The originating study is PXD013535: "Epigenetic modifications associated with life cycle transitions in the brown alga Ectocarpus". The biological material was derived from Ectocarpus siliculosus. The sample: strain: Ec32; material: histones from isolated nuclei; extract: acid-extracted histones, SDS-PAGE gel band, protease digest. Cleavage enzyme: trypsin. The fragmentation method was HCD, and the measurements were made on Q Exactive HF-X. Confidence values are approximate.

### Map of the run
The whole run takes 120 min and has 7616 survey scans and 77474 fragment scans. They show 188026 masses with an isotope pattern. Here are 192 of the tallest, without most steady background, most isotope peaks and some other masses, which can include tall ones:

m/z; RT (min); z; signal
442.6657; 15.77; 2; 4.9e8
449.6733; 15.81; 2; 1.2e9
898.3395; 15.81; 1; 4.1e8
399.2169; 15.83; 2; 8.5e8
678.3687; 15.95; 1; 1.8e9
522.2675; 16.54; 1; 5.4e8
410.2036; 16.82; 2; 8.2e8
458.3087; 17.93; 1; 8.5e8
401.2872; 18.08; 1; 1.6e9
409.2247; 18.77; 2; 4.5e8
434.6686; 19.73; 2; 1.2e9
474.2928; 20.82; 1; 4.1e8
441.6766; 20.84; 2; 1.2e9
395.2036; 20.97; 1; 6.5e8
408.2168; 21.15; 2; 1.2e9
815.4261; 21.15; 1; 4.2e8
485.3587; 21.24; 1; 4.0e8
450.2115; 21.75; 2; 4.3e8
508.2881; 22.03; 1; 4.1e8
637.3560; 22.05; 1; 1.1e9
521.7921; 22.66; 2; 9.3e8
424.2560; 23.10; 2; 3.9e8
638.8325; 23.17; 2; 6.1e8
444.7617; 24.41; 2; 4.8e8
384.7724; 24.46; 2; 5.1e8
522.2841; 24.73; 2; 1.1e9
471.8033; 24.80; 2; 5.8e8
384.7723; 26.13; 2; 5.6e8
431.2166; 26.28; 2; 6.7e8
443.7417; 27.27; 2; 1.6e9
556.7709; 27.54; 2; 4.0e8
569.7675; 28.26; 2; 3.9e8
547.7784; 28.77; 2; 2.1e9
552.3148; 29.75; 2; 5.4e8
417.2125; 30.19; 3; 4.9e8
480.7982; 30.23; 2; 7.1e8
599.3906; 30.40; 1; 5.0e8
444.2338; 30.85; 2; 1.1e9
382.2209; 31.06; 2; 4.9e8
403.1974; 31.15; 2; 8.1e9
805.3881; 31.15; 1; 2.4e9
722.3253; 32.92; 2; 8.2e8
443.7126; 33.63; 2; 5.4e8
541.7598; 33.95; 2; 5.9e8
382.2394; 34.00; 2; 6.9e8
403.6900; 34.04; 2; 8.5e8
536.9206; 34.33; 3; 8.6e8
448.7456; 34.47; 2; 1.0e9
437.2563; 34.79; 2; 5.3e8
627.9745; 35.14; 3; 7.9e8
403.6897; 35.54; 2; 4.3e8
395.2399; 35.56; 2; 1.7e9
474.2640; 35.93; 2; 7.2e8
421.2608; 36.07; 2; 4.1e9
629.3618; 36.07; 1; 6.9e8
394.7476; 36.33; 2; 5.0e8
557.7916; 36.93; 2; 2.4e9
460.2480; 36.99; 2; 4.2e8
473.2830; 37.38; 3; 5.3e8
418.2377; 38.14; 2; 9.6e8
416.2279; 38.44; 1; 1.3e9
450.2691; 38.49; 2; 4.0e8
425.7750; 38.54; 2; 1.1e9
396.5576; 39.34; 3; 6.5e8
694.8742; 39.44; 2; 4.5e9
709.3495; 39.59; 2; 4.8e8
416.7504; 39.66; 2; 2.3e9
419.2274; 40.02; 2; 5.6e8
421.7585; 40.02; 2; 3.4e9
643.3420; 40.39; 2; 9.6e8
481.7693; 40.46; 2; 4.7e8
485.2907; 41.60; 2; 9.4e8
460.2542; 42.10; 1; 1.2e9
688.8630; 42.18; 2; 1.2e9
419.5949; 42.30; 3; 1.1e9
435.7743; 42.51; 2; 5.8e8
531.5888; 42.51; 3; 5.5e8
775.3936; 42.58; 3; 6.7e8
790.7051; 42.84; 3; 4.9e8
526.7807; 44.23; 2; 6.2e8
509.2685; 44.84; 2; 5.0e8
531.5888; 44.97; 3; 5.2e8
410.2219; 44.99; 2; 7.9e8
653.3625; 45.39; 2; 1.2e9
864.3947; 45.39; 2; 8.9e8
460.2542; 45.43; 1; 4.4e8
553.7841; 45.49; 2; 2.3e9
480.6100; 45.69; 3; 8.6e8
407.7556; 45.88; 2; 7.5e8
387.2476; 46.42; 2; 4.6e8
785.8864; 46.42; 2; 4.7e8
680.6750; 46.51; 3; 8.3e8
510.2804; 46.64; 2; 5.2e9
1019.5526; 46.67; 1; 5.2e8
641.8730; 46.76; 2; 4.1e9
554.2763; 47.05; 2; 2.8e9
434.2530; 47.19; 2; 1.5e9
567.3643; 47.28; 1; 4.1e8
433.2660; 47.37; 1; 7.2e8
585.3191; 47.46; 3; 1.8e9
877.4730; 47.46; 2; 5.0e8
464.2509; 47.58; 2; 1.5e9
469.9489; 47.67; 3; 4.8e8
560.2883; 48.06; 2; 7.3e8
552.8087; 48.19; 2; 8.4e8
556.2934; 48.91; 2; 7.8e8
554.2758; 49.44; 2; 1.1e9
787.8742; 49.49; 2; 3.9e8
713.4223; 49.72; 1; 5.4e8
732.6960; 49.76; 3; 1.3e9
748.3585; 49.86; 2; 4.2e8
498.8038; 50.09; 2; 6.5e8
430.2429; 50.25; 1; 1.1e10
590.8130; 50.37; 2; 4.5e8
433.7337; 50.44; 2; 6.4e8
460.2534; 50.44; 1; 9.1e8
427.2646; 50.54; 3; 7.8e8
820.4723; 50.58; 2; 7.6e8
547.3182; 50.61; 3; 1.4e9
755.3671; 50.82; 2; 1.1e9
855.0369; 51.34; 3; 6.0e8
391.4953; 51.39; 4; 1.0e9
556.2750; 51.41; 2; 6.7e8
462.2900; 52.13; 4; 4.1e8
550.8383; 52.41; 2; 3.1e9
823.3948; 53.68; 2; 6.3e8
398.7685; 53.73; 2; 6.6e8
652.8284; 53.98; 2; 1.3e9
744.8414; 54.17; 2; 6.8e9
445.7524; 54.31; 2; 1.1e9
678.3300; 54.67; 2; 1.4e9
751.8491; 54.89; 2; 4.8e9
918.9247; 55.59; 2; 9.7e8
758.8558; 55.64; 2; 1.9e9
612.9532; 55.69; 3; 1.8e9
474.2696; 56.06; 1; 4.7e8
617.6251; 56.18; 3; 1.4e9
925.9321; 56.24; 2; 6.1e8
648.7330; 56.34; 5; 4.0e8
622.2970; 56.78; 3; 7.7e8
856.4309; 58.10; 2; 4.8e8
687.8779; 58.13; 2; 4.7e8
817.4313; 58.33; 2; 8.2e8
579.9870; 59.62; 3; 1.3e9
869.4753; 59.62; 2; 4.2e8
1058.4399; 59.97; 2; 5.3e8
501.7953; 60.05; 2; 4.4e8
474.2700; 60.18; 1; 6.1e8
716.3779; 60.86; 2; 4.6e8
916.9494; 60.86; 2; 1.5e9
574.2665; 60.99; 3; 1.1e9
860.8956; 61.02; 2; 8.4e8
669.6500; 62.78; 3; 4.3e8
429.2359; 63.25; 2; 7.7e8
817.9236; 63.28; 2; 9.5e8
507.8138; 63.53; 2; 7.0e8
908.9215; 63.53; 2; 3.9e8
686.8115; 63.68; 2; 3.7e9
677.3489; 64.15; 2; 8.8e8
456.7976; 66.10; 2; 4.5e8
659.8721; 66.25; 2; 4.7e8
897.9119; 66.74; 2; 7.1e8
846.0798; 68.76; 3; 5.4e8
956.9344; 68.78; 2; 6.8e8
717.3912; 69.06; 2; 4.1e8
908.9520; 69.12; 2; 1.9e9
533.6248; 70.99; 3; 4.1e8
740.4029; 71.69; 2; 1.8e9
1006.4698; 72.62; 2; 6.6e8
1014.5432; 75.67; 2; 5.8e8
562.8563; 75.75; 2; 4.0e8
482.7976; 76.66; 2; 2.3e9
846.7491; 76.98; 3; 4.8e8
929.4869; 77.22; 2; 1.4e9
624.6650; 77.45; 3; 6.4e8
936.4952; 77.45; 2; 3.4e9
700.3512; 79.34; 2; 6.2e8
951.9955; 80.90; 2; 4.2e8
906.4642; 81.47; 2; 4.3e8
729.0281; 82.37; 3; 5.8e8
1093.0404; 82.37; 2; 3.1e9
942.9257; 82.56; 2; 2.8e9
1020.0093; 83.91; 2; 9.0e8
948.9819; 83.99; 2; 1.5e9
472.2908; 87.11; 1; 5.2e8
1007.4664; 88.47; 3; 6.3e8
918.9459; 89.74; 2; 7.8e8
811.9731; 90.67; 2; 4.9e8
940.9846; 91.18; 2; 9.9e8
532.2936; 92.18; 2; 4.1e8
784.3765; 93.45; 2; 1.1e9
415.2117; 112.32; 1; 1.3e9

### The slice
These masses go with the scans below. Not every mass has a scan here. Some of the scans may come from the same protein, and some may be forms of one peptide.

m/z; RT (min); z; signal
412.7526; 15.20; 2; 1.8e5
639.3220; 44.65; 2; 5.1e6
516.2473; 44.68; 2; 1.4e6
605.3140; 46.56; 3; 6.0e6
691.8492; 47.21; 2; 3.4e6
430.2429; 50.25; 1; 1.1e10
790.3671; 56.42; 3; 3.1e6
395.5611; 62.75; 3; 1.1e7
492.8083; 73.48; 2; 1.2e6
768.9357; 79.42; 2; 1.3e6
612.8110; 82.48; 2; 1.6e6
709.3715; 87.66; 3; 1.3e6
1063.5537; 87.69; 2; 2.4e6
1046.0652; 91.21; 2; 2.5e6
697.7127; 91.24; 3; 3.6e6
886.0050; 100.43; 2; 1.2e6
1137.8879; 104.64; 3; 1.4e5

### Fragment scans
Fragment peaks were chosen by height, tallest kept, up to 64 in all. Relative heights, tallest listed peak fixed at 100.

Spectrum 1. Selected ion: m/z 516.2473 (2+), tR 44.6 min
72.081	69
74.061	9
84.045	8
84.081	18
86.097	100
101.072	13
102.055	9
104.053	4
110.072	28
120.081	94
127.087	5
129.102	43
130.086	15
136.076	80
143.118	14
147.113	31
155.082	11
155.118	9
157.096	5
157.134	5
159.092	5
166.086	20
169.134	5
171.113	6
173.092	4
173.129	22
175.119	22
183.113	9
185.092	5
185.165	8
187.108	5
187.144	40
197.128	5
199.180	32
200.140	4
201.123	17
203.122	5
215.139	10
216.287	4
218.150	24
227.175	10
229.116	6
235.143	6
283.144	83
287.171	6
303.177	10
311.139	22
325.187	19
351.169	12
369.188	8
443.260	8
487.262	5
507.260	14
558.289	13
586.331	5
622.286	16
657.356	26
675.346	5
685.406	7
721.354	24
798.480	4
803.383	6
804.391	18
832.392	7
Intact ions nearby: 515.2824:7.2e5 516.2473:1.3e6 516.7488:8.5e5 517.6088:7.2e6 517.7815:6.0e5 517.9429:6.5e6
Assigned peaks: y1 +K 147.113, y3 +GM(ox) 351.169, y5 +GV 507.260, y6 +D 622.286, y7 +V 721.354, b2 +FY 311.139, y1-H2O 129.102, y1-NH3 130.086, y3-CH4SO 287.171, y5-CH4SO 443.260, y6-CH4SO 558.289, y7-CH4SO 657.356, a2 283.144, immonium V 72.081, immonium K-NH3 84.081, immonium M 104.053, immonium F 120.081, immonium Y 136.076
Call: FYVDGVGM(ox)K 99%
Protein: VOC domain-containing protein (Esi_0099_0038, D8LU98)

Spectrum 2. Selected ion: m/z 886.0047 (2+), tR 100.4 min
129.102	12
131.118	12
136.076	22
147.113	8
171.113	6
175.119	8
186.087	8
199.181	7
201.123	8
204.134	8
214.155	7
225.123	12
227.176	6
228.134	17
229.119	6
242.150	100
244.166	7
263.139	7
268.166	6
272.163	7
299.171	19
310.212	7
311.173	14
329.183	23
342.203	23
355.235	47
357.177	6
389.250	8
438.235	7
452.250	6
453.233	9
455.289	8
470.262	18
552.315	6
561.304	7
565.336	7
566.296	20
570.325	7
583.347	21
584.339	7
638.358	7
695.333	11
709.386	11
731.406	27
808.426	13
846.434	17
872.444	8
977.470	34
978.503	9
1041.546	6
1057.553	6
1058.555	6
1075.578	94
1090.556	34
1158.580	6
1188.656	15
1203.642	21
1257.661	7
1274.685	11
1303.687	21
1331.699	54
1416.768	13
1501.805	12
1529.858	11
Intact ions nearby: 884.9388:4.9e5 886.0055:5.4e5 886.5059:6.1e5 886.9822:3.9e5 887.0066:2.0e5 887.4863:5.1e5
Assigned peaks: y1 +K 147.113, y2 +G 204.134, y4 +AY 438.235, y6 +GA 566.296, y7 +E 695.333, y8 +I 808.426, y11 +PGI 1075.578, y12 +L 1188.656, y13 +D 1303.687, y14 +L 1416.768, y15 +L 1529.858, b2 +IQ 242.150, b3 +L 355.235, b5 +LD 583.347, y1-H2O 129.102, y9-H2O^2+ 452.250, y11-NH3 1058.555, b2-NH3 225.123, b5-H2O 565.336, a2 214.155, int GI 171.113, int LL-CO 199.181, int LD-CO 201.123, int LL 227.176, int LD 229.119, int LPG 268.166, int LLD 342.203, int LLDL 455.289, int QLLD 470.262, immonium Y 136.076
Call: IQLLDLPGIIEGAAYGK 99%
Protein: DRG2, developmentally regulated GTPase 2 (DRG2, D8LAY4)
Probably mixed in: SAIGIGALLMDGLGDTIR (2+), giving y1 175.119, b3 272.163, b4 329.183, y3 389.250, y5 561.304, b7 570.325, y7 731.406, y8 846.434, y9 977.470, y10 1090.556, y11 1203.642, y12 1274.685, y13 1331.699, y15 1501.805

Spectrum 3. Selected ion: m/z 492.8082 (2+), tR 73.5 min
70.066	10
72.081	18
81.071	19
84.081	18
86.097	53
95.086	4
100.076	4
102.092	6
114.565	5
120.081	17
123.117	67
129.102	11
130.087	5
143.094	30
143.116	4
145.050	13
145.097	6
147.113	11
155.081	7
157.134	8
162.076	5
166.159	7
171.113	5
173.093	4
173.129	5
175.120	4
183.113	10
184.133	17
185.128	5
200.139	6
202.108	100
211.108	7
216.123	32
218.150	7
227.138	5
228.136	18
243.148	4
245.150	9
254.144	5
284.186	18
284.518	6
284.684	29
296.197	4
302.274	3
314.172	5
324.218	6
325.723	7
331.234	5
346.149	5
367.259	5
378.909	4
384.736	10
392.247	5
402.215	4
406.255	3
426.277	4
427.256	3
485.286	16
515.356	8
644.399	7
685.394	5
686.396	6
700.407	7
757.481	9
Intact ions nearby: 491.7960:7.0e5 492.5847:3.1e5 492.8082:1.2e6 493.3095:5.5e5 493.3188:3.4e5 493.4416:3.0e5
Assigned peaks: y1 +K 147.113, y2 +A 218.150, y3 +L 331.234, y5 +AL 515.356, y6 +E 644.399, y7 +L 757.481, b2 +LN 228.136, y1-H2O 129.102, y1-NH3 130.087, y8-H2O^2+ 427.256, b2-NH3 211.108, a2 200.139, immonium K-NH3 84.081, immonium L/I 86.097
Call: LNLEALLAK 99%
Protein: DRG2, developmentally regulated GTPase 2 (DRG2, D8LAY4)

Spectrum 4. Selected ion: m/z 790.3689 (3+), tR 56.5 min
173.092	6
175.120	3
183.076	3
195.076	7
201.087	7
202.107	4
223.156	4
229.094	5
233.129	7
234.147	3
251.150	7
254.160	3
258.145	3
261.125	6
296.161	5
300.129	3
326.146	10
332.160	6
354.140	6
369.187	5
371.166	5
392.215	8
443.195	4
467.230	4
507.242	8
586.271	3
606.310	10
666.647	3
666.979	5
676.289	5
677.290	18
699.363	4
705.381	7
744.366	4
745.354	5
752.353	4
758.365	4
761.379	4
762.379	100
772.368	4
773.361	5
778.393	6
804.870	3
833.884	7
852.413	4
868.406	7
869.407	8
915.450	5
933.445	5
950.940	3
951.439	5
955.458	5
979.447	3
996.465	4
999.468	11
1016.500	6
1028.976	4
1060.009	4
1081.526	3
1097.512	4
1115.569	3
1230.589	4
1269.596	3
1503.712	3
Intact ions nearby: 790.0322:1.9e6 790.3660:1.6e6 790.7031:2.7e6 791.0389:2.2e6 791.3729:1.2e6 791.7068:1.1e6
Assigned peaks: y7 778.393, y8 +H 915.450, y9 +T 1016.500, y10 +V 1115.569, y11 +D 1230.589, y13 +SW 1503.712, y13^2+ 752.353, y14^2+ +Y 833.884, y15^2+ +A 869.407, y16^2+ +Y 950.940, y17^2+ +P 999.468, b5 371.166, y2-NH3 258.145, y7-NH3 761.379, b5-NH3 354.140, y7-NH3 isotope 762.379, y16^2+ isotope 951.439
Call: AAGGNPYAYSWDVTHSSSELQK isolated at M+1 90%
Protein: Lysine--tRNA ligase (LysRS, D7G3Y0)

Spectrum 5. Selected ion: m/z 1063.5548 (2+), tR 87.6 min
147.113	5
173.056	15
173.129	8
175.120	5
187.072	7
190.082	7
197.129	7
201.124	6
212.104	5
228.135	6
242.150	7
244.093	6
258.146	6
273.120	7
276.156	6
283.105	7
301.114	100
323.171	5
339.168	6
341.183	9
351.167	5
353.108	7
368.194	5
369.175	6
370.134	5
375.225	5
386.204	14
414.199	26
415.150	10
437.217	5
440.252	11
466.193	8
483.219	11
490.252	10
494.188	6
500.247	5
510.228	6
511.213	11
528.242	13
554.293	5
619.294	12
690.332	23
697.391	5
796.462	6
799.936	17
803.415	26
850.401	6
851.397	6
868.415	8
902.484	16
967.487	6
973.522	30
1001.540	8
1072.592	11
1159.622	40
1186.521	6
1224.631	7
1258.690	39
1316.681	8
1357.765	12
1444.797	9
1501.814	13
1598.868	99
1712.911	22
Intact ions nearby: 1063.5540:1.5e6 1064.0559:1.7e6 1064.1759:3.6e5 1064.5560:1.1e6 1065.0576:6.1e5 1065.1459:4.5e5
Assigned peaks: y1 +K 147.113, y2 +E 276.156, y3 +V 375.225, y4 +D 490.252, y5 +E 619.294, y6 +A 690.332, y7 +L 803.415, y8 +V 902.484, y9 +A 973.522, y10 +V 1072.592, y11 +S 1159.622, y12 +V 1258.690, y13 +V 1357.765, y14 +S 1444.797, y15 +G 1501.814, y16 +P 1598.868, y16^2+ 799.936, y17 +N 1712.911, b2 +GD 173.056, b3 +Q 301.114, b4 +I 414.199, b5 +N 528.242, b9 868.415, b10 +V 967.487, b13 +SVA 1224.631, y2-H2O 258.146, b3-H2O 283.105, b5-H2O 510.228, b5-NH3 511.213, b9-H2O 850.401, b9-NH3 851.397, a3 273.120, a4 386.204, a5 500.247, int NP 212.104, int IN 228.135, int QI 242.150, int DQ 244.093, int PGSV 341.183, int PGSVV 440.252
Call: GDQINPGSVVSVAVLAEDVEK 99%
Protein: VOC domain-containing protein (Esi_0099_0038, D8LU98)

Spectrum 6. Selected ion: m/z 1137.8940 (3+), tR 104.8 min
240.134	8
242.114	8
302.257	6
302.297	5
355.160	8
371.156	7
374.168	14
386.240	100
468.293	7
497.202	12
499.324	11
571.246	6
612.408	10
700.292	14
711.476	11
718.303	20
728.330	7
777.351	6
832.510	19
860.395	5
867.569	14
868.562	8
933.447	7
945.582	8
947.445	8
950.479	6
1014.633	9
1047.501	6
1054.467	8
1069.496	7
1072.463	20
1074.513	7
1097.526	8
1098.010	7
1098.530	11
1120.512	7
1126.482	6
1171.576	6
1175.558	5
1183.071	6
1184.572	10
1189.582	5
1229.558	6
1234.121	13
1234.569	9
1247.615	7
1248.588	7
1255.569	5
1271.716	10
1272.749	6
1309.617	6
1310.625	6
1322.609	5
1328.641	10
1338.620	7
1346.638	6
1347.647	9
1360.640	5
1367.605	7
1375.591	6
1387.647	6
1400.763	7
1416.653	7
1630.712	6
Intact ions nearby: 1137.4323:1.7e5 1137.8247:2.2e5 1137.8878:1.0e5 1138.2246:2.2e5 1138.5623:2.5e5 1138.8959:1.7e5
Assigned peaks: y4 386.240, y5 +I 499.324, y6 +L 612.408, y7 +V 711.476, y9 +GV 867.569, y10 +F 1014.633, b7 718.303, b10 +PEQ 1072.463, b6-H2O 571.246, b7-H2O 700.292, int PAA 240.134, int GSP 242.114, int PEQ 355.160, int PFE 374.168
Call: EAGSPFEPEQPAGSVFM(ox)AYEGEAFGVVLIPAAK 90%
Protein: VOC domain-containing protein (Esi_0099_0038, D8LU98)

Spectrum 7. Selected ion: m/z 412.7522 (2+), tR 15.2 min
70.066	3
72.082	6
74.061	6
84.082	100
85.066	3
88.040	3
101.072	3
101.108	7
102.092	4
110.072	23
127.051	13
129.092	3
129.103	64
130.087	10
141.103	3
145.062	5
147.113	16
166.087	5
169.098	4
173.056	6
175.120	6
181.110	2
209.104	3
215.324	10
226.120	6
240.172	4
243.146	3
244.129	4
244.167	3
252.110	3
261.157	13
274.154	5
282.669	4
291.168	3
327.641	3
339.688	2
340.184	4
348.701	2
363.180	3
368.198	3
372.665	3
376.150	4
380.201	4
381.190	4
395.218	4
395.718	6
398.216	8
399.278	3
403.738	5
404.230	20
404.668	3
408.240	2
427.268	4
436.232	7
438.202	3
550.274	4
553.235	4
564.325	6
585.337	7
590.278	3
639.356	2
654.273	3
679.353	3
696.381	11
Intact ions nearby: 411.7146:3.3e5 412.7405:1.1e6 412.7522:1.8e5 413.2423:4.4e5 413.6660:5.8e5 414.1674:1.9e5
Assigned peaks: no ion series assigned
Call: unknown
Several fragments fit a peptide of similar m/z: KGGAIHNK (2+), giving y1 147.113, b3 243.146, y2 261.157, y3 398.216, b5 427.268, b6 564.325, y6 639.356, y7 696.381

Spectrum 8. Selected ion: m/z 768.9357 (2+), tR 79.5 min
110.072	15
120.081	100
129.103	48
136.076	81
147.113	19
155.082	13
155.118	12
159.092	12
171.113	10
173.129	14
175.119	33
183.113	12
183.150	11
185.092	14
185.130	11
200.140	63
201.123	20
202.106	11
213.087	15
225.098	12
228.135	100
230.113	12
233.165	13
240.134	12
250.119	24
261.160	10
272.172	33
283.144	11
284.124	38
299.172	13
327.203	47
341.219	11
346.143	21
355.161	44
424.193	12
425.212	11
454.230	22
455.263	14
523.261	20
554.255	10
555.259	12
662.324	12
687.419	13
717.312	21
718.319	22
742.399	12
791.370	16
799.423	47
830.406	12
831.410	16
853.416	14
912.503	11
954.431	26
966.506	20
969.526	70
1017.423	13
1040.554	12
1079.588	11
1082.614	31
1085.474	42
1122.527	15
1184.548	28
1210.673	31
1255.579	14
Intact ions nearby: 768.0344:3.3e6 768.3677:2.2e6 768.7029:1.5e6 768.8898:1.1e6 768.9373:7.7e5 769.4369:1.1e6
Assigned peaks: y1 +R 175.119, y2 +P 272.172, y6 742.399, y7 +G 799.423, y8 +I 912.503, y9 +G 969.526, y10 +I 1082.614, y11 +Q 1210.673, b2 +NL 228.135, b3 +V 327.203, b4 +Q 455.263, a2 200.140, int QIG 299.172, int LVQ 341.219, immonium W 159.092
Call: NLVQIGIGGWQVPR 99%
Protein: Agmatinase, partial (Esi_0353_0016, D7FZ32)

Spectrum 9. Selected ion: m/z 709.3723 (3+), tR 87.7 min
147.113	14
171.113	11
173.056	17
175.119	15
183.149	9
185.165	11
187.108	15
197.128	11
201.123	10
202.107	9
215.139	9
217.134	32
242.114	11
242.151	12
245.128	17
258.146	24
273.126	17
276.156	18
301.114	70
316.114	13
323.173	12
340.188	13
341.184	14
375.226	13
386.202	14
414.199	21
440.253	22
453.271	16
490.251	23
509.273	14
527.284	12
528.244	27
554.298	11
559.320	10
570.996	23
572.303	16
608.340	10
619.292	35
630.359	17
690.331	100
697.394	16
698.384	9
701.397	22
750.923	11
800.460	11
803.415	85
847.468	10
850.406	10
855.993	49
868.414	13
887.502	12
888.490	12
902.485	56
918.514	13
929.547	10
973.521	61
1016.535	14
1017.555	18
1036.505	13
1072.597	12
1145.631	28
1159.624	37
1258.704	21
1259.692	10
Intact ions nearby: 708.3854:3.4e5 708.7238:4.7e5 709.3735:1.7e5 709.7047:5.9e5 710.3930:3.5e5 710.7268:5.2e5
The same neutral mass as scan 5, at another charge and at about the same time. The peaks in common include scan 5's y4, y5, y6, y7, y8, y9, y10 and y11.
Assigned peaks: y1 +K 147.113, y2 +E 276.156, y3 +V 375.226, y4 +D 490.251, y5 +E 619.292, y6 +A 690.331, y7 +L 803.415, y8 +V 902.485, y9 +A 973.521, y10 +V 1072.597, y11 +S 1159.624, b2 +GD 173.056, b3 +Q 301.114, b4 +I 414.199, b5 +N 528.244, b9 868.414, y2-H2O 258.146, b9-H2O 850.406, b11-H2O 1036.505, a4 386.202, int VA 171.113, int SV 187.108, int PGS 242.114, int QI 242.151, int AED 316.114, int PGSV 341.184, int PGSVV 440.253, int PGSVVS 527.284
Call: GDQINPGSVVSVAVLAEDVEK 99%
Protein: VOC domain-containing protein (Esi_0099_0038, D8LU98)

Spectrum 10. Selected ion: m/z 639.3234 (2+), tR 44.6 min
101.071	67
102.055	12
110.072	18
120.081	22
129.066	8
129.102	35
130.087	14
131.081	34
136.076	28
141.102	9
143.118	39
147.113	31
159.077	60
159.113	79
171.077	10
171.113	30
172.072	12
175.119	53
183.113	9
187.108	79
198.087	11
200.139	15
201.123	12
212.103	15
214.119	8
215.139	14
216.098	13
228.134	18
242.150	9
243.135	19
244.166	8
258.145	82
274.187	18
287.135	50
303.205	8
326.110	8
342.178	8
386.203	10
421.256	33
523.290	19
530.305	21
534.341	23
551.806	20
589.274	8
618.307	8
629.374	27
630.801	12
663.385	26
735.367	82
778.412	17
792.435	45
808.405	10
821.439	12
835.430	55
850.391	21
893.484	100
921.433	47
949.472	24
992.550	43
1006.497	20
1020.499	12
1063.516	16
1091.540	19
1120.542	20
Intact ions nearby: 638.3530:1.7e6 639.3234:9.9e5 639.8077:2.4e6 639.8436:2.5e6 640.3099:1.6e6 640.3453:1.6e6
Assigned peaks: y1 +K 147.113, y3 +GV 303.205, y5 +GY 523.290, y7 +PD 735.367, y8 +D 850.391, y9 +A 921.433, y10 +V 1020.499, y11 +A 1091.540, b2 +SV 187.108, b3 +A 258.145, y1-H2O 129.102, y1-NH3 130.087, a2 159.113, int AVA 242.150, immonium Y 136.076
Call: SVAVADPDGYGVK 99%
Protein: VOC domain-containing protein (Esi_0099_0038, D8LU98)
Probably mixed in: TGGGGNGDELFVR (2+), giving b2 159.077, y1 175.119, b3 216.098, y2 274.187, y3 421.256, y4 534.341, y5 663.385, y6 778.412, y7 835.430, y8 949.472, y9 1006.497, y10 1063.516, y11 1120.542

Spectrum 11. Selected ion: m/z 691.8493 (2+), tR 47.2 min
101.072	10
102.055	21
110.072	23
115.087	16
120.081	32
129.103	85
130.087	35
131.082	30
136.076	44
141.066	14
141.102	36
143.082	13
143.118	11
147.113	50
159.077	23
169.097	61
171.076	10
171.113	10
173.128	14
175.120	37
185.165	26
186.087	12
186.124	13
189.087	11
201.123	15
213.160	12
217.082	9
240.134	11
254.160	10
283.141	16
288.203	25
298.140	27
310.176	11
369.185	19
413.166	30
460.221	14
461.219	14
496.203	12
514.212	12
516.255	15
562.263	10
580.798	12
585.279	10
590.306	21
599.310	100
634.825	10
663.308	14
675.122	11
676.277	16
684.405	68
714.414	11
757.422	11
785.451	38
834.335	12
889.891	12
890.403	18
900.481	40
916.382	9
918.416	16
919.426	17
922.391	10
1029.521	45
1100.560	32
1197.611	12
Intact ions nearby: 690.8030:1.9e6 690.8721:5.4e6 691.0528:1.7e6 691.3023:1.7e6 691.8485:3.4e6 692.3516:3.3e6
Assigned peaks: y1 +R 175.120, y2 +L 288.203, y6 684.405, y7 +T 785.451, y8 +D 900.481, y9 +E 1029.521, y10 +A 1100.560, y11 +P 1197.611, y11^2+ 599.310, y12^2+ +A 634.825, b3 +GGA 186.087, b4 +P 283.141, y11-H2O^2+ 590.306, int APA 240.134, int PAE 298.140, int PAED 413.166, int PAEDT 514.212, immonium E 102.055
Call: GGAPAEDTPVAELR 99%
Protein: Lysine--tRNA ligase (LysRS, D7G3Y0)

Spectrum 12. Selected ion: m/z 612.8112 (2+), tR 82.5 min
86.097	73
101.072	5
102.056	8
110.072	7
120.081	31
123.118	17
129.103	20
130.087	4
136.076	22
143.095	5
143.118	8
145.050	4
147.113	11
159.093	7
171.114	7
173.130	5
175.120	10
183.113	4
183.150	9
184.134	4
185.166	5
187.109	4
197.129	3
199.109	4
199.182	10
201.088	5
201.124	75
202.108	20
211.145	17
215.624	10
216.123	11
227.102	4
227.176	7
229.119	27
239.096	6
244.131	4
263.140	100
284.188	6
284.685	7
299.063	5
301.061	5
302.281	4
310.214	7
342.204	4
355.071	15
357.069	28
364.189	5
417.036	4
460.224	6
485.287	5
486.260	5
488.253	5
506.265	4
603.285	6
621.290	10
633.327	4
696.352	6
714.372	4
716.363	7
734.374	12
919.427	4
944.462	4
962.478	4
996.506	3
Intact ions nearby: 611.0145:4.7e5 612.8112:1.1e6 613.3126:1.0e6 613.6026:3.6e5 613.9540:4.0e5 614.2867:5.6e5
Assigned peaks: y2 +PF 263.140, y3 +T 364.189, y8 996.506, b2 +DI 229.119, b3 +I 342.204, b6 +DKE 714.372, b8 +FT 962.478, b6-H2O 696.352, b8-H2O 944.462, a2 201.124, int TP-CO 171.114, int TP 199.109, int II-CO 199.182, int II 227.176, int DK 244.131, int IDKE 486.260, int KEFT 506.265, immonium L/I 86.097, immonium E 102.056, immonium F 120.081
Call: DIIDKEFTPF 99%
Protein: Agmatinase, partial (Esi_0353_0016, D7FZ32)

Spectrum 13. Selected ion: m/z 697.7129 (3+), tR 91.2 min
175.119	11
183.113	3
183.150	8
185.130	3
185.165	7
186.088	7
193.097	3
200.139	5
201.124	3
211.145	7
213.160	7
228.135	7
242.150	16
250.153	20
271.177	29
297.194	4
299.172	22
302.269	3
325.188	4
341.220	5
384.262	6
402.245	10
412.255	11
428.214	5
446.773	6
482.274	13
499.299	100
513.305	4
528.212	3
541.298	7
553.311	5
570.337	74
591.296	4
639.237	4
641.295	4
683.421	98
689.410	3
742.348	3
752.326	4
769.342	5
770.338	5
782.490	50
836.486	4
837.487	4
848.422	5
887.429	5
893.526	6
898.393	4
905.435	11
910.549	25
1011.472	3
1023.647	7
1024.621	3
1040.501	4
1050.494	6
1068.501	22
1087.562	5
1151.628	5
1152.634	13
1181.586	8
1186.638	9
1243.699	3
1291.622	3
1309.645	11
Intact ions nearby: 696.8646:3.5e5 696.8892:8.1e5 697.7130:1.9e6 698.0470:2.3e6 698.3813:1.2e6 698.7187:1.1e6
Assigned peaks: y1 +R 175.119, y4 +GGL 402.245, y5 +P 499.299, y5^2+ 250.153, y6 +A 570.337, y7 +L 683.421, y8 +V 782.490, y9 +Q 910.549, b3 +AGG 186.088, b4 +I 299.172, b5 +I 412.255, b6 +E 541.298, b9 +SGY 848.422, b10 +G 905.435, b11 +Y 1068.501, b12 +L 1181.586, b13 +Q 1309.645, y2-NH3 271.177, y5-NH3 482.274, y6-NH3 553.311, y9-NH3 893.526, b10-H2O 887.429, b11-H2O 1050.494, a5 384.262, a6 513.305, a11 1040.501, int LA 185.130, int VL-CO 185.165, int QV-CO 200.139, int VL 213.160, int QV 228.135, int LQ 242.150, int PGGL 325.188, int LQV 341.220
Call: AGGIIESGYGYLQVLAPGGLR 99%
Protein: VOC domain-containing protein (Esi_0099_0038, D8LU98)

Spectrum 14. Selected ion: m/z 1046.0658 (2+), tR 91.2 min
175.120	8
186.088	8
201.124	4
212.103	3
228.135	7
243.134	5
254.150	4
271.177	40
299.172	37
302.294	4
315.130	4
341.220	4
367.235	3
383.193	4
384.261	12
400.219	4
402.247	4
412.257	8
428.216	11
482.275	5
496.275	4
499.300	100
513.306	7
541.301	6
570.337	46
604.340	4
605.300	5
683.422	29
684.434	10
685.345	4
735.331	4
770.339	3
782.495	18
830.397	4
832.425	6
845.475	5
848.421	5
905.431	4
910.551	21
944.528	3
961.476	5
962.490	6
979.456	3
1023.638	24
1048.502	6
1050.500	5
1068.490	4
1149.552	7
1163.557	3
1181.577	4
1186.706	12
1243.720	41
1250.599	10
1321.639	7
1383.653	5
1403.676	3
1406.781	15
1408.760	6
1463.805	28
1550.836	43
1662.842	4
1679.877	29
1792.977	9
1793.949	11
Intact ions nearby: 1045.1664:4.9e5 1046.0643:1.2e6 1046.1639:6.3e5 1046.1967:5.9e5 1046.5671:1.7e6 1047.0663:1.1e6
Same neutral mass as scan 13, in a different charge state and at about the same time. The peaks in common include scan 13's b12, y1, y4, y5, y6, y7, y8 and y9.
Assigned peaks: y1 +R 175.120, y4 +GGL 402.247, y5 +P 499.300, y6 +A 570.337, y7 +L 683.422, y8 +V 782.495, y9 +Q 910.551, y10 +L 1023.638, y11 +Y 1186.706, y12 +G 1243.720, y13 +Y 1406.781, y14 +G 1463.805, y15 +S 1550.836, y16 +E 1679.877, y17 +I 1792.977, b3 +AGG 186.088, b4 +I 299.172, b5 +I 412.257, b6 +E 541.301, b9 +SGY 848.421, b10 +G 905.431, b12 +YL 1181.577, y2-NH3 271.177, y5-NH3 482.275, y16-NH3 1662.842, y18-H2O^2+ 944.528, b9-H2O 830.397, b11-H2O 1050.500, a5 384.261, a6 513.306, int PGG 212.103, int QV 228.135, int IE 243.134, int LQV 341.220
Call: AGGIIESGYGYLQVLAPGGLR 99%
Protein: VOC domain-containing protein (Esi_0099_0038, D8LU98)

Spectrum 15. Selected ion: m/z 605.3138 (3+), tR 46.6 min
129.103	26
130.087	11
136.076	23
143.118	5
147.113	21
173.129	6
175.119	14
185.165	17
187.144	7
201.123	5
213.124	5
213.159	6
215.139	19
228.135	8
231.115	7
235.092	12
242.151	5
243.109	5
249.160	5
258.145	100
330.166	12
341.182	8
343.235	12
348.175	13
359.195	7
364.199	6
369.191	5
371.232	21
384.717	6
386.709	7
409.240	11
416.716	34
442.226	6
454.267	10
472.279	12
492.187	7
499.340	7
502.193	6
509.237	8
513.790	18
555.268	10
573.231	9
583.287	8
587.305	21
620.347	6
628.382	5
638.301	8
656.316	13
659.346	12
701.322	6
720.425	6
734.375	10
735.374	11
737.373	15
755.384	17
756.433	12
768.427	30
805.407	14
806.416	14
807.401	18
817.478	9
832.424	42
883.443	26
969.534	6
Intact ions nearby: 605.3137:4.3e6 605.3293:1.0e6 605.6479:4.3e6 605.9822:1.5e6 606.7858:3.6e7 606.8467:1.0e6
Assigned peaks: y1 +K 147.113, y6 620.347, y7 +D 735.374, y8 +P 832.424, y8^2+ 416.716, b5 555.268, b6 +T 656.316, b7 +V 755.384, b8 +Q 883.443, b8^2+ 442.226, y1-H2O 129.103, y1-NH3 130.087, y8-CH4SO 768.427, y8-CH4SO^2+ 384.717, b6-H2O 638.301, b7-H2O 737.373, b7-H2O^2+ 369.191, int PDM(ox)AA 502.193, int PDM(ox)AAA 573.231
Call: FAQHATVQVPDM(ox)AAALK 99%
Protein: VOC domain-containing protein (Esi_0099_0038, D8LU98)

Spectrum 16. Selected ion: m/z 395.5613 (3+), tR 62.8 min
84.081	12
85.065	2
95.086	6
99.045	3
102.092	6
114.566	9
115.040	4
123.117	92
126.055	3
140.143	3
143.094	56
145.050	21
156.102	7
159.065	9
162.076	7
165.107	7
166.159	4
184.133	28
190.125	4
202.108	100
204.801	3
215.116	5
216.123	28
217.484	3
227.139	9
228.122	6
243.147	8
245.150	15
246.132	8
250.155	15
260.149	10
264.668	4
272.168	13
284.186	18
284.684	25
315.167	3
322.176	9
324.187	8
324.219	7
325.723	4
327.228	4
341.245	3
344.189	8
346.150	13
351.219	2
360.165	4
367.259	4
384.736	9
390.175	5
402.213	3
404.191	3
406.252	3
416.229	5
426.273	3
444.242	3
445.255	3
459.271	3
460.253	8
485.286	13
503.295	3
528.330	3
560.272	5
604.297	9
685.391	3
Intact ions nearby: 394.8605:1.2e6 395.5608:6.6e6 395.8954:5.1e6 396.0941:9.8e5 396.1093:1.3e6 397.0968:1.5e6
Assigned peaks: no ion series assigned
Call: unassigned

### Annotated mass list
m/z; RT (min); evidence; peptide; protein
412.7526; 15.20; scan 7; not assigned; -
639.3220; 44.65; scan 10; SVAVADPDGYGVK; VOC domain-containing protein (D8LU98)
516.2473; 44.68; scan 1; FYVDGVGM(ox)K; VOC domain-containing protein (D8LU98)
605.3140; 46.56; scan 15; FAQHATVQVPDM(ox)AAALK; VOC domain-containing protein (D8LU98)
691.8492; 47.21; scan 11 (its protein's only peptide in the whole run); GGAPAEDTPVAELR; LysRS (rests on one peptide)
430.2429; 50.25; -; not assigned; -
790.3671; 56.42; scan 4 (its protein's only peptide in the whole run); AAGGNPYAYSWDVTHSSSELQK isolated at M+1; LysRS (rests on one peptide)
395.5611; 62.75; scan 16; not assigned; -
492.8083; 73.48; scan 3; LNLEALLAK; DRG2
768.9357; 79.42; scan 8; NLVQIGIGGWQVPR; Agmatinase, partial (D7FZ32)
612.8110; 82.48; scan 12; DIIDKEFTPF; Agmatinase, partial (D7FZ32)
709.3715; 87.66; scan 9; GDQINPGSVVSVAVLAEDVEK; VOC domain-containing protein (D8LU98)
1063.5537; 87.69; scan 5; GDQINPGSVVSVAVLAEDVEK; VOC domain-containing protein (D8LU98)
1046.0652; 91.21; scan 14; AGGIIESGYGYLQVLAPGGLR; VOC domain-containing protein (D8LU98)
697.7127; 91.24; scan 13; AGGIIESGYGYLQVLAPGGLR; VOC domain-containing protein (D8LU98)
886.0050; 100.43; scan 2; IQLLDLPGIIEGAAYGK; DRG2
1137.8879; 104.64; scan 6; EAGSPFEPEQPAGSVFM(ox)AYEGEAFGVVLIPAAK; VOC domain-containing protein (D8LU98)

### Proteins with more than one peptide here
- Scans 1, 5, 6, 9, 10, 13, 14 and 15: 6 peptides of VOC domain-containing protein (Esi_0099_0038, D8LU98). These scans cover residues 129-154, 245-265, 310-363 and 383-395 of its 410 residues.
- Scans 2 and 3: 2 peptides of DRG2, developmentally regulated GTPase 2 (DRG2, D8LAY4). These scans cover residues 110-126 and 278-286 of its 404 residues.
- Scans 4 and 11: 2 peptides of Lysine--tRNA ligase (LysRS, D7G3Y0). These scans cover residues 187-200 and 212-233 of its 710 residues.
- Scans 8 and 12: 2 peptides of Agmatinase, partial (Esi_0353_0016, D7FZ32). These scans cover residues 60-73 and 201-210 of its 210 residues.